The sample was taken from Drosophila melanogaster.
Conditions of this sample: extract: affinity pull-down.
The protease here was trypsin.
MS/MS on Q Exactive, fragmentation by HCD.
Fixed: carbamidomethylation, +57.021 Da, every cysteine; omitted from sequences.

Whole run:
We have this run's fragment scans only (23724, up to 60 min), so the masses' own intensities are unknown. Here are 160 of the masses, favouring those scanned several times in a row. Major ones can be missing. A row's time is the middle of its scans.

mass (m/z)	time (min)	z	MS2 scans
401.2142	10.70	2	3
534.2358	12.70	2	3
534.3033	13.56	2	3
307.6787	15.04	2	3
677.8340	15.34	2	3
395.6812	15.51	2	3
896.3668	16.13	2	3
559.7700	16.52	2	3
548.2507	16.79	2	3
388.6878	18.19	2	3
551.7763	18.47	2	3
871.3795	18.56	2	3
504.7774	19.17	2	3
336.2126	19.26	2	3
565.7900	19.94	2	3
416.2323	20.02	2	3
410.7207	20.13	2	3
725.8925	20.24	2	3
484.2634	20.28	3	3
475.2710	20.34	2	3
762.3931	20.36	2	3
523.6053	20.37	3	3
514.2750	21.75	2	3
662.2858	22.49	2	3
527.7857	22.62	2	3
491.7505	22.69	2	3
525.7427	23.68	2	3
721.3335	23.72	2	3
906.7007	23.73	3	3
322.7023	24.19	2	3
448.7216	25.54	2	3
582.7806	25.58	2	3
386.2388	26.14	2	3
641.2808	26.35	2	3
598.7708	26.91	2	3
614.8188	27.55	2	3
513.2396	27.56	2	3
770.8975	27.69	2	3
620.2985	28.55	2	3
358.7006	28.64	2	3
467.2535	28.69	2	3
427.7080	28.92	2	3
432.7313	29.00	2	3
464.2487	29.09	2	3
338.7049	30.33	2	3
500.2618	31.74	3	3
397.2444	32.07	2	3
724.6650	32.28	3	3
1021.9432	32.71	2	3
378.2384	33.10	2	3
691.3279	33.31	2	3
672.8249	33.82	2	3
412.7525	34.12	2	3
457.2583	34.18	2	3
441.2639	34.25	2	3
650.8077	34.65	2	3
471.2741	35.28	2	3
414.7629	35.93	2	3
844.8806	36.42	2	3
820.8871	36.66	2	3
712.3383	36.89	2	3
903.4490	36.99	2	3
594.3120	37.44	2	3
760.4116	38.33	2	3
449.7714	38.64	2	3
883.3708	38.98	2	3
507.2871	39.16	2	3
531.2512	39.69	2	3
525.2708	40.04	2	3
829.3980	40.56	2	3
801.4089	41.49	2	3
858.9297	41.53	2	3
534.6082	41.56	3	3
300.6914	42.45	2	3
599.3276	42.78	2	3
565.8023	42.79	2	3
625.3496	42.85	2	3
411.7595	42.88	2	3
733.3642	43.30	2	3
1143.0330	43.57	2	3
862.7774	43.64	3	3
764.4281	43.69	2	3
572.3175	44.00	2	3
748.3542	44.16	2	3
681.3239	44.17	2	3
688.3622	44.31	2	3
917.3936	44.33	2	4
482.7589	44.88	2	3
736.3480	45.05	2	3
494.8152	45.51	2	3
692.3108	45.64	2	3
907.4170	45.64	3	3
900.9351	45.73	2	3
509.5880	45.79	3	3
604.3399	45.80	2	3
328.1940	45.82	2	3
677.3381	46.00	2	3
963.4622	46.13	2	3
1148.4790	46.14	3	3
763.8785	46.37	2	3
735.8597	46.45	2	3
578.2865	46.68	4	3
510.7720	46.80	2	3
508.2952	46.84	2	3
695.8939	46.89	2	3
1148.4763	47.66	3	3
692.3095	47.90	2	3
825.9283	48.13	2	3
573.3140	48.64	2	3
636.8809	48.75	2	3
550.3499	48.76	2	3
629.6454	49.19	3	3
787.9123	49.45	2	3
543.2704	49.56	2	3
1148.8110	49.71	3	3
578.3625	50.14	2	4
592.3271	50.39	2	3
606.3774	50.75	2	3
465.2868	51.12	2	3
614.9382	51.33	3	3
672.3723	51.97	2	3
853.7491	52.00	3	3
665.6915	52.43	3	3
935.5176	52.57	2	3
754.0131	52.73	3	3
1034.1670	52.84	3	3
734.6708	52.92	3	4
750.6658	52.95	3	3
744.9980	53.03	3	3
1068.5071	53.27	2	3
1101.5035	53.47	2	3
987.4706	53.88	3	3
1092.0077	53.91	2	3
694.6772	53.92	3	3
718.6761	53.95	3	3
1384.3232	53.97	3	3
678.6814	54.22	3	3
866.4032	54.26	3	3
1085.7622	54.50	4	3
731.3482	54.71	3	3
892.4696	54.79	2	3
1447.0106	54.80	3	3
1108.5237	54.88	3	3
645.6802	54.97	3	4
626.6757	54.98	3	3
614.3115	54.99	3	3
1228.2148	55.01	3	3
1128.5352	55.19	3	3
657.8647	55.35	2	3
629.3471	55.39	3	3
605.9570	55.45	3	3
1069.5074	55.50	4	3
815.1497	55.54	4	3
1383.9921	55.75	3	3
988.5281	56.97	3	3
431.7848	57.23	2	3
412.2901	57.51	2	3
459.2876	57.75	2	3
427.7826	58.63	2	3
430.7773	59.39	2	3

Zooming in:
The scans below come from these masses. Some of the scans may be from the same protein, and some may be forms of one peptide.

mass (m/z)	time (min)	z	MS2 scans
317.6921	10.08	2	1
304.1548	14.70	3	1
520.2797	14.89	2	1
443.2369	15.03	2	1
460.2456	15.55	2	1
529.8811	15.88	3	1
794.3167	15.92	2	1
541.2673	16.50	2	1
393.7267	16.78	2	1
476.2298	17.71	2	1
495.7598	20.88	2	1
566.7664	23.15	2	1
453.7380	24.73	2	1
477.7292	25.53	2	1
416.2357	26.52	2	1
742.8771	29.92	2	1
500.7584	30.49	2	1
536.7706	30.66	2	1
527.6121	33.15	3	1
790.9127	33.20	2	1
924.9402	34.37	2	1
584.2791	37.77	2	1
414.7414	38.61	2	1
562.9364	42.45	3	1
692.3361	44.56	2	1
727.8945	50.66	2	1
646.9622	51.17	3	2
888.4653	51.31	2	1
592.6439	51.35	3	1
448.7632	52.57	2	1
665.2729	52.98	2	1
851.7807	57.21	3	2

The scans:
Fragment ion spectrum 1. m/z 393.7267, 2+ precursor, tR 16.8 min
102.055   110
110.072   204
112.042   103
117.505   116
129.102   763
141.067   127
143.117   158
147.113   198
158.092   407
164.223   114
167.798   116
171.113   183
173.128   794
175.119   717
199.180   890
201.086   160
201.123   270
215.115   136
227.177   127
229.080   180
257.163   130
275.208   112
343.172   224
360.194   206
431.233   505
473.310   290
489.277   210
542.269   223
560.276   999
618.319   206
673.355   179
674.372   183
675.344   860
Fragment assignments: 102.055 = immonium E; 158.092 = y1-NH3; 175.119 = y1; 199.180 = a2; 201.086 = EA internal; 215.115 = y2-NH3; 227.177 = b2; 343.172 = y4-NH3; 360.194 = y4; 431.233 = y5; 542.269 = y6-H2O; 560.276 = y6; 673.355 = y7
Proposed peptide: IIEAAGGR
Confidence: 0.99
Competing matches: -

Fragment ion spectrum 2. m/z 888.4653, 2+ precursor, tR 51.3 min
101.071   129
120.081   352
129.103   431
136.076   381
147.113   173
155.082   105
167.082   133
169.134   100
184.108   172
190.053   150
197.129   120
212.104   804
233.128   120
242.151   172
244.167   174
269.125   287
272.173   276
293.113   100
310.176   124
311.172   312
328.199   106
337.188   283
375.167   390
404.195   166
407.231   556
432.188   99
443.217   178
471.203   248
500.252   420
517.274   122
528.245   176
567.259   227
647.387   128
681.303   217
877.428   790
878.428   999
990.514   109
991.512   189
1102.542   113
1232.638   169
Fragment assignments: 101.071 = immonium Q; 129.103 = y1-H2O; 136.076 = immonium Y; 147.113 = y1; 269.125 = GPN internal; 310.176 = y2; 311.172 = PVN internal; 375.167 = PNY internal; 407.231 = y3; 432.188 = GPNY internal; 471.203 = PVNC internal; 528.245 = b5-NH3; 567.259 = y4; 681.303 = y5; 877.428 = y7; 990.514 = y8
Proposed peptide: LGPNYLQIPVNCPYK
Confidence: 0.99
Competing matches: -

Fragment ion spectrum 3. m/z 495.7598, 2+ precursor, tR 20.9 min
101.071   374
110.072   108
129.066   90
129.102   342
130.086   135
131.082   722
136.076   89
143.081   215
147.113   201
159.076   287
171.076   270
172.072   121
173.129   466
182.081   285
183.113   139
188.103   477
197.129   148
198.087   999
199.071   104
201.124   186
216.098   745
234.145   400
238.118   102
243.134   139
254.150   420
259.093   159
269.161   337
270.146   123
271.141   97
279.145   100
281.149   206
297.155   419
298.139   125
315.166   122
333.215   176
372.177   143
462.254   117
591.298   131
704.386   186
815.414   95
Fragment assignments: 101.071 = immonium Q; 129.102 = y1-H2O; 130.086 = y1-NH3; 131.082 = a2; 147.113 = y1; 159.076 = b2; 234.145 = y2; 333.215 = y3; 372.177 = LEE internal; 462.254 = y4; 591.298 = y5; 704.386 = y6; 815.414 = y7-NH3
Proposed peptide: SAQLEEVSK
Confidence: 0.99
Competing matches: -

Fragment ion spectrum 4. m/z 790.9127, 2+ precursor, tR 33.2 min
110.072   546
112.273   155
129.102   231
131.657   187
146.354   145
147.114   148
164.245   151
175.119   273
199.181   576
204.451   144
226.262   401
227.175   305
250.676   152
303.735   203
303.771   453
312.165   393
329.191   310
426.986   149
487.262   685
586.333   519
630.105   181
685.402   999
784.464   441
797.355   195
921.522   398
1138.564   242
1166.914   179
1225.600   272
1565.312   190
Fragment assignments: 110.072 = immonium H; 175.119 = y1; 199.181 = a2; 227.175 = b2; 312.165 = y3-NH3; 329.191 = y3; 487.262 = y5; 586.333 = y6; 685.402 = y7; 784.464 = y8; 797.355 = b7; 921.522 = y9; 1138.564 = y11; 1225.600 = y12
Proposed peptide: ILESGCHVVVGTPGR
Confidence: 0.99
Competing matches: -

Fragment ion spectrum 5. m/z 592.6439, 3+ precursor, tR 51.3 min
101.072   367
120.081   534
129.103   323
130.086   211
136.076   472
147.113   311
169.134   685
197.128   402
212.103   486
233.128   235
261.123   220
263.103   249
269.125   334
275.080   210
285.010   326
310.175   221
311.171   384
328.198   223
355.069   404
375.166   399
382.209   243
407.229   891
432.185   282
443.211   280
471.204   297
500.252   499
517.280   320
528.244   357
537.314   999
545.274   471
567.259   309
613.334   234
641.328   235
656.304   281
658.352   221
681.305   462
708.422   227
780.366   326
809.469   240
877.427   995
The same neutral mass as scan 2, in a different charge state and at about the same time. Shared peaks include that scan's y1, y2, y3, y4, y5 and y7.
Fragment assignments: 101.072 = immonium Q; 129.103 = y1-H2O; 130.086 = y1-NH3; 136.076 = immonium Y; 147.113 = y1; 269.125 = GPN internal; 310.175 = y2; 311.171 = PVN internal; 375.166 = PNY internal; 382.209 = b4; 407.229 = y3; 432.185 = GPNY internal; 471.204 = PVNC internal; 517.280 = a5; 528.244 = b5-NH3; 545.274 = b5; 567.259 = y4; 641.328 = b6-NH3; 658.352 = b6; 681.305 = y5; 780.366 = y6; 877.427 = y7
Proposed peptide: LGPNYLQIPVNCPYK
Confidence: 0.99
Competing matches: -

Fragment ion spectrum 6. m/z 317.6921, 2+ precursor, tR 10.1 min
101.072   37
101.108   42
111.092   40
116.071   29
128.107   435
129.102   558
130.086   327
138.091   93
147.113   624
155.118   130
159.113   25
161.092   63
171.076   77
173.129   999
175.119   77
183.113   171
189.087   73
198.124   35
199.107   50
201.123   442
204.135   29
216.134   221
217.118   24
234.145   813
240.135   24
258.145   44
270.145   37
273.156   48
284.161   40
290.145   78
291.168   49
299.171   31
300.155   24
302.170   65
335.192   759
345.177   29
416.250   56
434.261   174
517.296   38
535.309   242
Fragment assignments: none
Proposed peptide: unassigned

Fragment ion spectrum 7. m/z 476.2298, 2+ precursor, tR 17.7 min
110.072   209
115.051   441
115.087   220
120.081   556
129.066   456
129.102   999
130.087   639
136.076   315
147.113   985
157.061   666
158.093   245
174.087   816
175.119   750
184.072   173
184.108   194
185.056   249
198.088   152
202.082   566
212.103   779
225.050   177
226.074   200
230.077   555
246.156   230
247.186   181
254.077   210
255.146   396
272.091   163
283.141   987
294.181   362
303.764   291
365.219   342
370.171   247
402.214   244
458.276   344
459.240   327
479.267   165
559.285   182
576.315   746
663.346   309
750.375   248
Fragment assignments: 120.081 = immonium F; 129.102 = y1-H2O; 130.087 = y1-NH3; 147.113 = y1; 174.087 = a2; 184.072 = b2-H2O; 185.056 = b2-NH3; 202.082 = b2; 272.091 = b3-NH3; 283.141 = PNA internal; 294.181 = y2; 365.219 = y3; 370.171 = SPNA internal; 479.267 = y4; 559.285 = y5-NH3; 576.315 = y5; 663.346 = y6; 750.375 = y7
Proposed peptide: NSSSPNAFK
Confidence: 0.99
Competing matches: -

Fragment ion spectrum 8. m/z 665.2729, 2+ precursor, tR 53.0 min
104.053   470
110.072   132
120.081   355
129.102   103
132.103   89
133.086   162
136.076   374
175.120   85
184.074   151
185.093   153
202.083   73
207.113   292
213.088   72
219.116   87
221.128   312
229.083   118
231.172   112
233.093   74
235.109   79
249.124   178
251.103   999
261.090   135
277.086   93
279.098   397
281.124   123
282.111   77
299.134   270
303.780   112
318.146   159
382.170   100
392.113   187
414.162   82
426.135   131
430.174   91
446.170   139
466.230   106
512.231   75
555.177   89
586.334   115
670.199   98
Fragment assignments: 104.053 = immonium M; 132.103 = y1; 136.076 = immonium Y; 184.074 = SN-H2O internal; 185.093 = PS internal; 202.083 = SN internal; 213.088 = DP internal; 231.172 = y2; 251.103 = a2; 261.090 = b2-H2O; 277.086 = M(ox)E internal; 279.098 = b2; 281.124 = PSN-H2O internal; 299.134 = PSN internal; 392.113 = M(ox)ED internal; 414.162 = DPSN internal; 426.135 = b3; 430.174 = PSNM internal; 555.177 = b4; 670.199 = b5
Proposed peptide: DYM(ox)EDPSNMVL
Confidence: 0.99
Competing matches: -

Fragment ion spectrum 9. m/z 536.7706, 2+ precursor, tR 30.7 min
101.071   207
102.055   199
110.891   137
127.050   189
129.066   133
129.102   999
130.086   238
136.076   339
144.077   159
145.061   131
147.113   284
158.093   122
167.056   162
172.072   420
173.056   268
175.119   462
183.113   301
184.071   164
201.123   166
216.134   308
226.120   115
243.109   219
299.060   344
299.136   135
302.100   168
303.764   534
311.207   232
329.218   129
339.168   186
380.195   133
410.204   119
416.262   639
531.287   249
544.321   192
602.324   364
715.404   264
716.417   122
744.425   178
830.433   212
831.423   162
Fragment assignments: 144.077 = a2; 158.093 = y1-NH3; 172.072 = b2; 175.119 = y1; 243.109 = b3; 416.262 = y4; 531.287 = y5; 602.324 = y6; 715.404 = y7; 830.433 = y8
Proposed peptide: NGADLADAAVR
Confidence: 0.99
Competing matches: -

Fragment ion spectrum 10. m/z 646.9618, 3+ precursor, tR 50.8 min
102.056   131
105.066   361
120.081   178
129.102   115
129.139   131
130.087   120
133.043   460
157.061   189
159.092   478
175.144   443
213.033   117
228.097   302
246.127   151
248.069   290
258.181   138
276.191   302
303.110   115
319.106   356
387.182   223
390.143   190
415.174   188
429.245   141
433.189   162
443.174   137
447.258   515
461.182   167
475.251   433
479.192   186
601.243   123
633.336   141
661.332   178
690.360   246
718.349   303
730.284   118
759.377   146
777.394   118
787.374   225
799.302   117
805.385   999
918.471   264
Fragment assignments: none
Proposed peptide: unassigned

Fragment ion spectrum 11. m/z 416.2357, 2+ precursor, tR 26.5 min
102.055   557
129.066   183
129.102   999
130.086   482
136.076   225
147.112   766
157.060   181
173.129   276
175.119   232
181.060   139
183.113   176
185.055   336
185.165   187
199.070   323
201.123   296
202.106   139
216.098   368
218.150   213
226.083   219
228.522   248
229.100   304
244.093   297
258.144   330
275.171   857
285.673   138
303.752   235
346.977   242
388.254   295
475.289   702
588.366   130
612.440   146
Fragment assignments: 102.055 = immonium E; 129.066 = GA internal; 129.102 = y1-H2O; 130.086 = y1-NH3; 147.112 = y1; 201.123 = y2-NH3; 216.098 = a2; 218.150 = y2; 226.083 = b2-H2O; 244.093 = b2; 258.144 = y3-NH3; 275.171 = y3; 388.254 = y4; 475.289 = y5; 588.366 = y6
Proposed peptide: NEISIGAK
Confidence: 0.85
Competing matches: TNIDLQK (0.05)

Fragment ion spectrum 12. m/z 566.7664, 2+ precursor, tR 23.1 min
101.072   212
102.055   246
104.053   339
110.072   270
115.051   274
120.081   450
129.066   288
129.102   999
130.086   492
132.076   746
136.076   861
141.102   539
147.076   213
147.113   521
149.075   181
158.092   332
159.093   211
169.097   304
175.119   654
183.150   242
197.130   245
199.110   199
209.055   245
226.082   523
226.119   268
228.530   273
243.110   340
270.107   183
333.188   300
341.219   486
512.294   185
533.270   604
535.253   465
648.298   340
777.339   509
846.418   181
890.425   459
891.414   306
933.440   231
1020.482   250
Fragment assignments: 101.072 = immonium Q; 102.055 = immonium E; 158.092 = y1-NH3; 175.119 = y1; 226.082 = b2-NH3; 243.110 = b2; 333.188 = y3; 533.270 = y5; 648.298 = y6; 777.339 = y7; 890.425 = y8
Proposed peptide: NQLEDAESAR
Confidence: 0.99
Competing matches: -

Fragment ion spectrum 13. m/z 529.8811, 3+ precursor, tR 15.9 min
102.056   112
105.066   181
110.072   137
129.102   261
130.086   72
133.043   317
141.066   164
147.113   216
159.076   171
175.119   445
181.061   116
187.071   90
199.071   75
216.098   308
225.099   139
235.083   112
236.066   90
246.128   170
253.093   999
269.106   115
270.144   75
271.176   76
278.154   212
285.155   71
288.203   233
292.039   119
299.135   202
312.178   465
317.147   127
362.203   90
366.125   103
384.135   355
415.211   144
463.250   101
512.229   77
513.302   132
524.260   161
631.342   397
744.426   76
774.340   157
Fragment assignments: 102.056 = immonium E; 110.072 = immonium H; 133.043 = immonium C(cam); 159.076 = a2; 175.119 = y1; 187.071 = b2; 312.178 = y2; 524.260 = y4
Proposed peptide: GECLSNNECPDHR
Confidence: 0.90
Competing matches: -

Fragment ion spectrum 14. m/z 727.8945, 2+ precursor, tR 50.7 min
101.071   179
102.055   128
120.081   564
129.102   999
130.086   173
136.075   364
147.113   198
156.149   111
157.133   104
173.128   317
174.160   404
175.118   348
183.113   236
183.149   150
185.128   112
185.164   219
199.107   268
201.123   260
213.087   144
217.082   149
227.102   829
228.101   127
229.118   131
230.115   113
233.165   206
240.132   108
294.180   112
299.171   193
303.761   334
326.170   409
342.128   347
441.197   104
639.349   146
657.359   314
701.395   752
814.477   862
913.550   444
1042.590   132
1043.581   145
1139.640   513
Fragment assignments: 101.071 = immonium Q; 102.055 = immonium E; 173.128 = a2; 175.118 = y1; 183.113 = b2-H2O; 201.123 = b2; 299.171 = IGQ internal; 326.170 = PEV internal; 342.128 = DPE internal; 441.197 = DPEV internal; 701.395 = y6; 814.477 = y7; 913.550 = y8; 1042.590 = y9; 1139.640 = y10
Proposed peptide: VTDPEVIGQLVER
Confidence: 0.99
Competing matches: -

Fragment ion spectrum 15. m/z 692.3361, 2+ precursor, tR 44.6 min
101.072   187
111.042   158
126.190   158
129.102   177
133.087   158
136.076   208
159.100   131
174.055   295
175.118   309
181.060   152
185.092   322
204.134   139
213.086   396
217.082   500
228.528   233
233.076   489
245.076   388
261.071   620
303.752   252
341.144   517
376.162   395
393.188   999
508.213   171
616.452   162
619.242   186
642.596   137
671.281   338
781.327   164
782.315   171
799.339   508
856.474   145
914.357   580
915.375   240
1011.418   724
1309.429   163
Fragment assignments: none
Proposed peptide: no confident match

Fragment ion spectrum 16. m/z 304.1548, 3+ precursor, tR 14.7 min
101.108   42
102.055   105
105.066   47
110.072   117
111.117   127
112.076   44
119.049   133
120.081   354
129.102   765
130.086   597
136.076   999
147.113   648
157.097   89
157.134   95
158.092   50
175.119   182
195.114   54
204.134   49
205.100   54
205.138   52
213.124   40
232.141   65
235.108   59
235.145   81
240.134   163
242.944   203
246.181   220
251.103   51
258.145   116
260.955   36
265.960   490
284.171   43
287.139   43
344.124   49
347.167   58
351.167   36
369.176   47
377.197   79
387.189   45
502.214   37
Fragment assignments: 101.108 = a1; 102.055 = immonium E; 129.102 = y1-H2O; 130.086 = y1-NH3; 136.076 = immonium Y; 147.113 = y1; 240.134 = b2-H2O; 246.181 = y2; 258.145 = b2; 369.176 = b3-H2O; 387.189 = b3; 502.214 = b4
Proposed peptide: KEEDYVK
Confidence: 0.99
Competing matches: -

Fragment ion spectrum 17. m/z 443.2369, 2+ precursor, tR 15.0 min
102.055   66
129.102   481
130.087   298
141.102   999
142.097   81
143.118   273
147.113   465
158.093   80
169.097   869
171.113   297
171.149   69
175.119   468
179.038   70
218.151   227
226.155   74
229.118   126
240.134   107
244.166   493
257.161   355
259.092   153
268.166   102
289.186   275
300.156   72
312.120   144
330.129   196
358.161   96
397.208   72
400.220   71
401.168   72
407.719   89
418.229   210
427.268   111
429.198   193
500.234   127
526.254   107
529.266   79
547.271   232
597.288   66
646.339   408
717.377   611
Fragment assignments: 102.055 = immonium E; 129.102 = y1-H2O; 130.087 = y1-NH3; 141.102 = a2; 143.118 = AV-CO internal; 147.113 = y1; 169.097 = b2; 171.113 = AV internal; 218.151 = y2; 229.118 = VE internal; 240.134 = b3; 259.092 = EE internal; 268.166 = PAV internal; 289.186 = y3; 300.156 = AVE internal; 312.120 = EEA-H2O internal; 330.129 = EEA internal; 358.161 = VEE internal; 397.208 = PAVE internal; 400.220 = y4-H2O; 401.168 = EEAA internal; 407.719 = y8++; 418.229 = y4; 429.198 = AVEE internal; 529.266 = y5-H2O; 547.271 = y5; 597.288 = b6; 646.339 = y6; 717.377 = y7
Proposed peptide: APAVEEAAK
Confidence: 0.99
Competing matches: -

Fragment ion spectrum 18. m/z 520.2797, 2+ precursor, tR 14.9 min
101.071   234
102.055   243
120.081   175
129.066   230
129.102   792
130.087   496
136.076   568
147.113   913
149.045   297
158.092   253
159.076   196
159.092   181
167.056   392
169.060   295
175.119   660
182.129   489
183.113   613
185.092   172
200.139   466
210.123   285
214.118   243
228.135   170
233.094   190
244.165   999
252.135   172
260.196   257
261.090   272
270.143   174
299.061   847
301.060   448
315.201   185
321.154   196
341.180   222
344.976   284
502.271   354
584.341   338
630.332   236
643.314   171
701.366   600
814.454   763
Fragment assignments: 101.071 = a2; 129.066 = b2; 129.102 = y1-H2O; 130.087 = y1-NH3; 147.113 = y1; 200.139 = a3; 210.123 = b3-H2O; 228.135 = b3; 244.165 = y2; 252.135 = PTA-H2O internal; 270.143 = PTA internal; 315.201 = y3; 341.180 = y7-NH3++; 584.341 = y6
Proposed peptide: GAVNNPTAAPK
Confidence: 0.99
Competing matches: -

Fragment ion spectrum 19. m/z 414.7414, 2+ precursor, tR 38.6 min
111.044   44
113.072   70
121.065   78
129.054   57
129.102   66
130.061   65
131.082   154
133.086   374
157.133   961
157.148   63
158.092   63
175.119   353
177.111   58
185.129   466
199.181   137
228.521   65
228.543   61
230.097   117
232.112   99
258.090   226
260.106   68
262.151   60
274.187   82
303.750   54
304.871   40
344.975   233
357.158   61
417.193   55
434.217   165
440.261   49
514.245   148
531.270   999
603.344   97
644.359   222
Fragment assignments: 157.133 = a2; 158.092 = y1-NH3; 175.119 = y1; 185.129 = b2; 230.097 = PC-CO internal; 232.112 = CV-CO internal; 258.090 = PC internal; 260.106 = CV internal; 274.187 = y2; 357.158 = PCV internal; 417.193 = y3-NH3; 434.217 = y3; 514.245 = y4-NH3; 531.270 = y4; 644.359 = y5
Proposed peptide: AIIPCVR
Confidence: 0.99
Competing matches: -

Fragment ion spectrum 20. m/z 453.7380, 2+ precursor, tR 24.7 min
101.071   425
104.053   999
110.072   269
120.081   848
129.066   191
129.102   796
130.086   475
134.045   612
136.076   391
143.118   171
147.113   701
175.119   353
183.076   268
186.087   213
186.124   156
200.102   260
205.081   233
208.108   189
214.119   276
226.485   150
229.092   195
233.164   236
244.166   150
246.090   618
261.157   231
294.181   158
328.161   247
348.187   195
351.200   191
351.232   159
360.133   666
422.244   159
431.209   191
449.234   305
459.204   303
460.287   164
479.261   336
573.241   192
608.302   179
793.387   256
Fragment assignments: 101.071 = immonium Q; 120.081 = immonium F; 129.102 = y1-H2O; 130.086 = y1-NH3; 143.118 = a2; 147.113 = y1; 186.087 = GAG internal; 294.181 = y2; 351.200 = y3; 422.244 = y4; 479.261 = y5; 608.302 = y6; 793.387 = y8
Proposed peptide: LGQEGAGFK
Confidence: 0.99
Competing matches: -

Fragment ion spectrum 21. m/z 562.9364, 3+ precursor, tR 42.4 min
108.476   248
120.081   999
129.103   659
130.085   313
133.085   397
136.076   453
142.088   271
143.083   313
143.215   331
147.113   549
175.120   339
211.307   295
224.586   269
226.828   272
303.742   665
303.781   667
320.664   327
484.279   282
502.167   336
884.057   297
Fragment assignments: none
Proposed peptide: unidentified

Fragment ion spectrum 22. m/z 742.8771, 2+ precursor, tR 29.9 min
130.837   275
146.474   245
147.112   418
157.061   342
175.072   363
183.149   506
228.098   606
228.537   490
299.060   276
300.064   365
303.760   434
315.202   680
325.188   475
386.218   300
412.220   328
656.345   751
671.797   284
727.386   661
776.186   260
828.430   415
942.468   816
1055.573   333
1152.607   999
Fragment assignments: 157.061 = b2-H2O; 175.072 = b2; 228.098 = b3-H2O; 325.188 = PLN internal; 386.218 = y4; 412.220 = SPLN internal; 656.345 = y8; 727.386 = y9; 828.430 = y10; 942.468 = y11; 1055.573 = y12; 1152.607 = y13
Proposed peptide: SSASPLNTAGAAAGGPR
Confidence: 0.99
Competing matches: -

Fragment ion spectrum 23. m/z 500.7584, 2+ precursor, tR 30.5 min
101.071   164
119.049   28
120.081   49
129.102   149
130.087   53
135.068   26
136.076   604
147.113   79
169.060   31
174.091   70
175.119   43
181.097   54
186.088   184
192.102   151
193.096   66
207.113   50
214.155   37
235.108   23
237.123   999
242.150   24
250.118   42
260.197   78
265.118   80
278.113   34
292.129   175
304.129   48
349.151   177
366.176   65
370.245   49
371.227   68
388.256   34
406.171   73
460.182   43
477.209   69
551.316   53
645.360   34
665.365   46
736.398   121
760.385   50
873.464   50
Fragment assignments: 101.071 = immonium Q; 129.102 = y1-H2O; 130.087 = y1-NH3; 136.076 = immonium Y; 147.113 = y1; 186.088 = AN internal; 207.113 = YA-CO internal; 214.155 = QI-CO internal; 235.108 = YA internal; 237.123 = a2; 242.150 = QI internal; 250.118 = NY-CO internal; 260.197 = y2; 265.118 = b2; 278.113 = NY internal; 292.129 = YQ internal; 349.151 = YAN internal; 370.245 = y3-H2O; 371.227 = y3-NH3; 388.256 = y3; 406.171 = NYQ internal; 477.209 = ANYQ internal; 551.316 = y4; 665.365 = y5; 736.398 = y6
Proposed peptide: TYANYQIK
Confidence: 0.99
Competing matches: -

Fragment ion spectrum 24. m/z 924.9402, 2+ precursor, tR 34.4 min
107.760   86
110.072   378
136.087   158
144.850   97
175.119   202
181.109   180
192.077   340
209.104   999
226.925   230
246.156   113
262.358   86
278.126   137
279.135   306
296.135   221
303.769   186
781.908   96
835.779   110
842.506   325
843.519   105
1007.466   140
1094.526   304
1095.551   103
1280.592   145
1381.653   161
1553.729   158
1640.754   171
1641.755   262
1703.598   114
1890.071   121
Fragment assignments: none
Proposed peptide: unknown

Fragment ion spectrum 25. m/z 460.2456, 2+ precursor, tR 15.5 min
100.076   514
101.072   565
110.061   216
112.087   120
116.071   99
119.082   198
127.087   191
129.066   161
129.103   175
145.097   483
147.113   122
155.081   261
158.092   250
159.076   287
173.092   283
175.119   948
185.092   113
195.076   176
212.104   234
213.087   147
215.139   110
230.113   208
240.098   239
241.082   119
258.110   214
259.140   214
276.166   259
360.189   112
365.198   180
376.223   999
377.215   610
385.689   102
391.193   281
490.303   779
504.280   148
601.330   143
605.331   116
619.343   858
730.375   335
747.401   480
Fragment assignments: 101.072 = immonium Q; 112.087 = immonium R-NH3; 145.097 = a2; 155.081 = b2-H2O; 158.092 = y1-NH3; 173.092 = b2; 175.119 = y1; 212.104 = TQ-H2O internal; 215.139 = LT internal; 230.113 = TQ internal; 240.098 = QE-H2O internal; 258.110 = QE internal; 259.140 = y2-NH3; 276.166 = y2; 360.189 = y3-NH3; 365.198 = y6-H2O++; 377.215 = y3; 490.303 = y4; 601.330 = y5-H2O; 619.343 = y5; 730.375 = y6-NH3; 747.401 = y6
Proposed peptide: ATQELTTR
Confidence: 0.99
Competing matches: -

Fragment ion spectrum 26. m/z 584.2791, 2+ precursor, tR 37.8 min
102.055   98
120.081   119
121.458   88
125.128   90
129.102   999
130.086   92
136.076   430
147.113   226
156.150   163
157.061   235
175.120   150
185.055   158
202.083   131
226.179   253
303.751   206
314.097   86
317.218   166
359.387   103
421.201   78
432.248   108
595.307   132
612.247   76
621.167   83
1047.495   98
Fragment assignments: 102.055 = immonium E; 129.102 = y1-H2O; 130.086 = y1-NH3; 136.076 = immonium Y; 147.113 = y1; 185.055 = b2-NH3; 202.083 = b2; 314.097 = b3-NH3; 317.218 = y3; 432.248 = y4; 595.307 = y5
Proposed peptide: SNEELYDGLK
Confidence: 0.99
Competing matches: -

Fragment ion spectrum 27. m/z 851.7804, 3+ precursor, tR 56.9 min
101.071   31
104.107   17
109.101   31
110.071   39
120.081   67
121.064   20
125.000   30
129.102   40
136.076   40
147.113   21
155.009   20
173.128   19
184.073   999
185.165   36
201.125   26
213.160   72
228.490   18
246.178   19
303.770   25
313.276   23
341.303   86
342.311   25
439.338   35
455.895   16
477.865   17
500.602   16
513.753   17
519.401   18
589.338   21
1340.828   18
Fragment assignments: none
Proposed peptide: not identified

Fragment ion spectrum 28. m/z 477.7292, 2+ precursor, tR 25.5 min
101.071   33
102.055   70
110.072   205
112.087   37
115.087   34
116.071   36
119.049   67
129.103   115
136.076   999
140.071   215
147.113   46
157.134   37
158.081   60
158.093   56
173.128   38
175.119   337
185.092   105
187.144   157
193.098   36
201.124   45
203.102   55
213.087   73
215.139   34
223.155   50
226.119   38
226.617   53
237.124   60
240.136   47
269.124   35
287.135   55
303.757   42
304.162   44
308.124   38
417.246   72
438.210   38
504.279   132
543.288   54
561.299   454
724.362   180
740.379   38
Fragment assignments: 102.055 = a1; 112.087 = immonium R-NH3; 136.076 = immonium Y; 158.093 = y1-NH3; 173.128 = SL-CO internal; 175.119 = y1; 201.124 = SL internal; 203.102 = a2; 213.087 = b2-H2O; 287.135 = y2-NH3; 304.162 = y2; 308.124 = YGS internal; 417.246 = y3; 504.279 = y4; 543.288 = y5-H2O; 561.299 = y5; 724.362 = y6
Proposed peptide: ETYGSLER
Confidence: 0.99
Competing matches: -

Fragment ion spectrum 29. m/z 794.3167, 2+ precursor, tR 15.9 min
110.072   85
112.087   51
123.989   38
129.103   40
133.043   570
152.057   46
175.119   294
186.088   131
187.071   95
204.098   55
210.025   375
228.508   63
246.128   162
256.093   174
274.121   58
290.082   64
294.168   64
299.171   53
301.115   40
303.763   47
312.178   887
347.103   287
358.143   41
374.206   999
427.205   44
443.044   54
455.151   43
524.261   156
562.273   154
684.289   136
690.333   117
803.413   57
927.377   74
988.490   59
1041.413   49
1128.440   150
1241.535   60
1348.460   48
The same neutral mass as scan 13, in a different charge state and at about the same time. Shared peaks include that scan's b2, y1, y2 and y4.
Fragment assignments: 110.072 = immonium H; 112.087 = immonium R-NH3; 133.043 = immonium C(cam); 175.119 = y1; 187.071 = b2; 294.168 = y2-H2O; 312.178 = y2; 347.103 = b3; 427.205 = y3; 524.261 = y4; 684.289 = y5; 927.377 = y7; 1041.413 = y8; 1128.440 = y9; 1241.535 = y10
Proposed peptide: GECLSNNECPDHR
Confidence: 0.99
Competing matches: -

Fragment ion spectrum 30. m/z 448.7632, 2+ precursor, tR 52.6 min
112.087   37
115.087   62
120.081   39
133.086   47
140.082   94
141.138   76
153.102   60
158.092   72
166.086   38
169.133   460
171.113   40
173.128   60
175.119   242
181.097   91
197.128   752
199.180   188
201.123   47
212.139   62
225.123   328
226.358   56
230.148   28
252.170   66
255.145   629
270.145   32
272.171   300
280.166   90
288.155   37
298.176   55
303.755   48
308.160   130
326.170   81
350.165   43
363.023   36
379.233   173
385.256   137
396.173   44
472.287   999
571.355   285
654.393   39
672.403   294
Fragment assignments: 112.087 = immonium R-NH3; 158.092 = y1-NH3; 173.128 = LS-CO internal; 175.119 = y1; 197.128 = a2; 201.123 = LS internal; 225.123 = b2; 255.145 = y2-NH3; 270.145 = SLS-H2O internal; 272.171 = y2; 280.166 = y5++; 288.155 = SLS internal; 298.176 = LSP internal; 472.287 = y4; 654.393 = y6-H2O; 672.403 = y6
Proposed peptide: (pyro)-QLLSLSPR
Confidence: 0.70
Competing matches: something else (0.30)

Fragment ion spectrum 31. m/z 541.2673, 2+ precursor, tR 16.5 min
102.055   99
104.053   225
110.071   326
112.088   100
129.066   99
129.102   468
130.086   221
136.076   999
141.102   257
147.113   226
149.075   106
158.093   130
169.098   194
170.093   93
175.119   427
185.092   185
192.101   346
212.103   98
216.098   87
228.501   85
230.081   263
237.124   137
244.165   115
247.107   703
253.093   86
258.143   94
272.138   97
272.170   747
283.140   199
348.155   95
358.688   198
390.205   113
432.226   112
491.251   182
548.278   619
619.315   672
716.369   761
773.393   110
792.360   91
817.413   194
Fragment assignments: 112.088 = immonium R-NH3; 129.066 = AG internal; 136.076 = immonium Y; 141.102 = PA-CO internal; 158.093 = y1-NH3; 169.098 = PA internal; 175.119 = y1; 216.098 = TN internal; 237.124 = a2; 247.107 = b2-H2O; 272.138 = y2-NH3; 348.155 = b3-H2O; 358.688 = y7++; 390.205 = y3; 491.251 = y4; 548.278 = y5; 619.315 = y6; 716.369 = y7; 817.413 = y8
Proposed peptide: YTTPAGTTNR
Confidence: 0.99
Competing matches: -

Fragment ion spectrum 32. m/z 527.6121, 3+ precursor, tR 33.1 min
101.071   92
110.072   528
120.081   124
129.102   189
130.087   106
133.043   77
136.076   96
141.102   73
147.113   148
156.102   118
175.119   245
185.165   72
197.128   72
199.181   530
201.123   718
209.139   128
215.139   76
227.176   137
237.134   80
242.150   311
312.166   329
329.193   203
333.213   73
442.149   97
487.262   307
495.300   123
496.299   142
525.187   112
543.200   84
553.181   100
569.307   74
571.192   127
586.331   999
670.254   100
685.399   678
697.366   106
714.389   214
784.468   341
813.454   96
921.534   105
Same neutral mass as scan 4, in a different charge state and at about the same time. The peaks in common include scan 4's b2, y1, y3, y5, y6, y7, y8 and y9.
Fragment assignments: 110.072 = immonium H; 133.043 = immonium C(cam); 175.119 = y1; 199.181 = a2; 209.139 = HV-CO internal; 227.176 = b2; 237.134 = HV internal; 312.166 = y3-NH3; 329.193 = y3; 442.149 = SGCH internal; 487.262 = y5; 569.307 = y6-NH3; 586.331 = y6; 685.399 = y7; 784.468 = y8; 921.534 = y9
Proposed peptide: ILESGCHVVVGTPGR
Confidence: 0.99
Competing matches: -

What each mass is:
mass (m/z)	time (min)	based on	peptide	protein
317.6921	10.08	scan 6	unassigned	-
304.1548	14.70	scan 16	KEEDYVK	Tppl
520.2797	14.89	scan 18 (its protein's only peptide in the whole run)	GAVNNPTAAPK	Acbp8 (rests on one peptide)
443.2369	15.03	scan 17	APAVEEAAK	GH07286p (Q9VD14)
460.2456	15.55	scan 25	ATQELTTR	Gclm
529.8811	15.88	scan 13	GECLSNNECPDHR	aspr
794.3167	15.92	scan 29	GECLSNNECPDHR	aspr
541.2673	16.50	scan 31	YTTPAGTTNR	pst
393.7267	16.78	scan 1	IIEAAGGR	MRP
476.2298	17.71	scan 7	NSSSPNAFK	Uncharacterized protein, isoform T (B7YZL3)
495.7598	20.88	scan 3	SAQLEEVSK	GH07286p (Q9VD14)
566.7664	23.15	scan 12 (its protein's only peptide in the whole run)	NQLEDAESAR	Mhcl (rests on one peptide)
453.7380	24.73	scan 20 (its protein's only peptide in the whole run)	LGQEGAGFK	Uncharacterized protein, isoform B (Q7KUK9) (rests on one peptide)
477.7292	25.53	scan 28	ETYGSLER	CG17065
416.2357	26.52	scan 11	NEISIGAK	Gclm
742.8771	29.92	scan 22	SSASPLNTAGAAAGGPR	Uncharacterized protein, isoform T (B7YZL3)
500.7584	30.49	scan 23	TYANYQIK	Tppl
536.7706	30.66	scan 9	NGADLADAAVR	Uncharacterized protein, isoform T (B7YZL3)
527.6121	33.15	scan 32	ILESGCHVVVGTPGR	eIF4A
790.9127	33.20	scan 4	ILESGCHVVVGTPGR	eIF4A
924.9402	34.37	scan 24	unassigned	-
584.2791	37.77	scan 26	SNEELYDGLK	Gclm
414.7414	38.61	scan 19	AIIPCVR	eIF4A
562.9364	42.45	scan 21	unassigned	-
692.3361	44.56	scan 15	unassigned	-
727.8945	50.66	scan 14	VTDPEVIGQLVER	CG17065
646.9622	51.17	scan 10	unassigned	-
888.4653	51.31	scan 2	LGPNYLQIPVNCPYK	Cat
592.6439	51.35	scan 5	LGPNYLQIPVNCPYK	Cat
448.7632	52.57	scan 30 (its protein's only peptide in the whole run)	(pyro)-QLLSLSPR (uncertain)	S6KL, if the peptide is right (rests on one peptide)
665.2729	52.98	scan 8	DYM(ox)EDPSNMVL	Dlat
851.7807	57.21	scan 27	unassigned	-

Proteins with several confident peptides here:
- Scans 3 and 17: 2 peptides of GH07286p (Dmel\CG13850, Q9VD14). These scans cover residues 48-56 and 332-340 of its 564 residues.
- Scans 4, 19 and 32: 2 peptides of Eukaryotic initiation factor 4A (eIF4A, Q02748). These scans cover residues 60-66 and 144-158 of its 403 residues.
- Scans 7, 9 and 22: 3 peptides of Uncharacterized protein, isoform T (10737, B7YZL3). These scans cover residues 117-133, 540-550 and 579-587 of its 955 residues.
- Scans 11, 25 and 26: 3 peptides of GCS light chain (Gclm, Q9VCW6). These scans cover residues 29-38, 66-73 and 80-87 of its 285 residues.
- Scans 14 and 28: 2 peptides of N-acetylglucosamine-6-phosphate deacetylase (CG17065, Q9VR81). These scans cover residues 184-191 and 202-214 of its 417 residues.
- Scans 16 and 23: 2 peptides of Trehalose 6-phosphate phosphatase (Tppl, Q9VM18). These scans cover residues 12-18 and 247-254 of its 276 residues.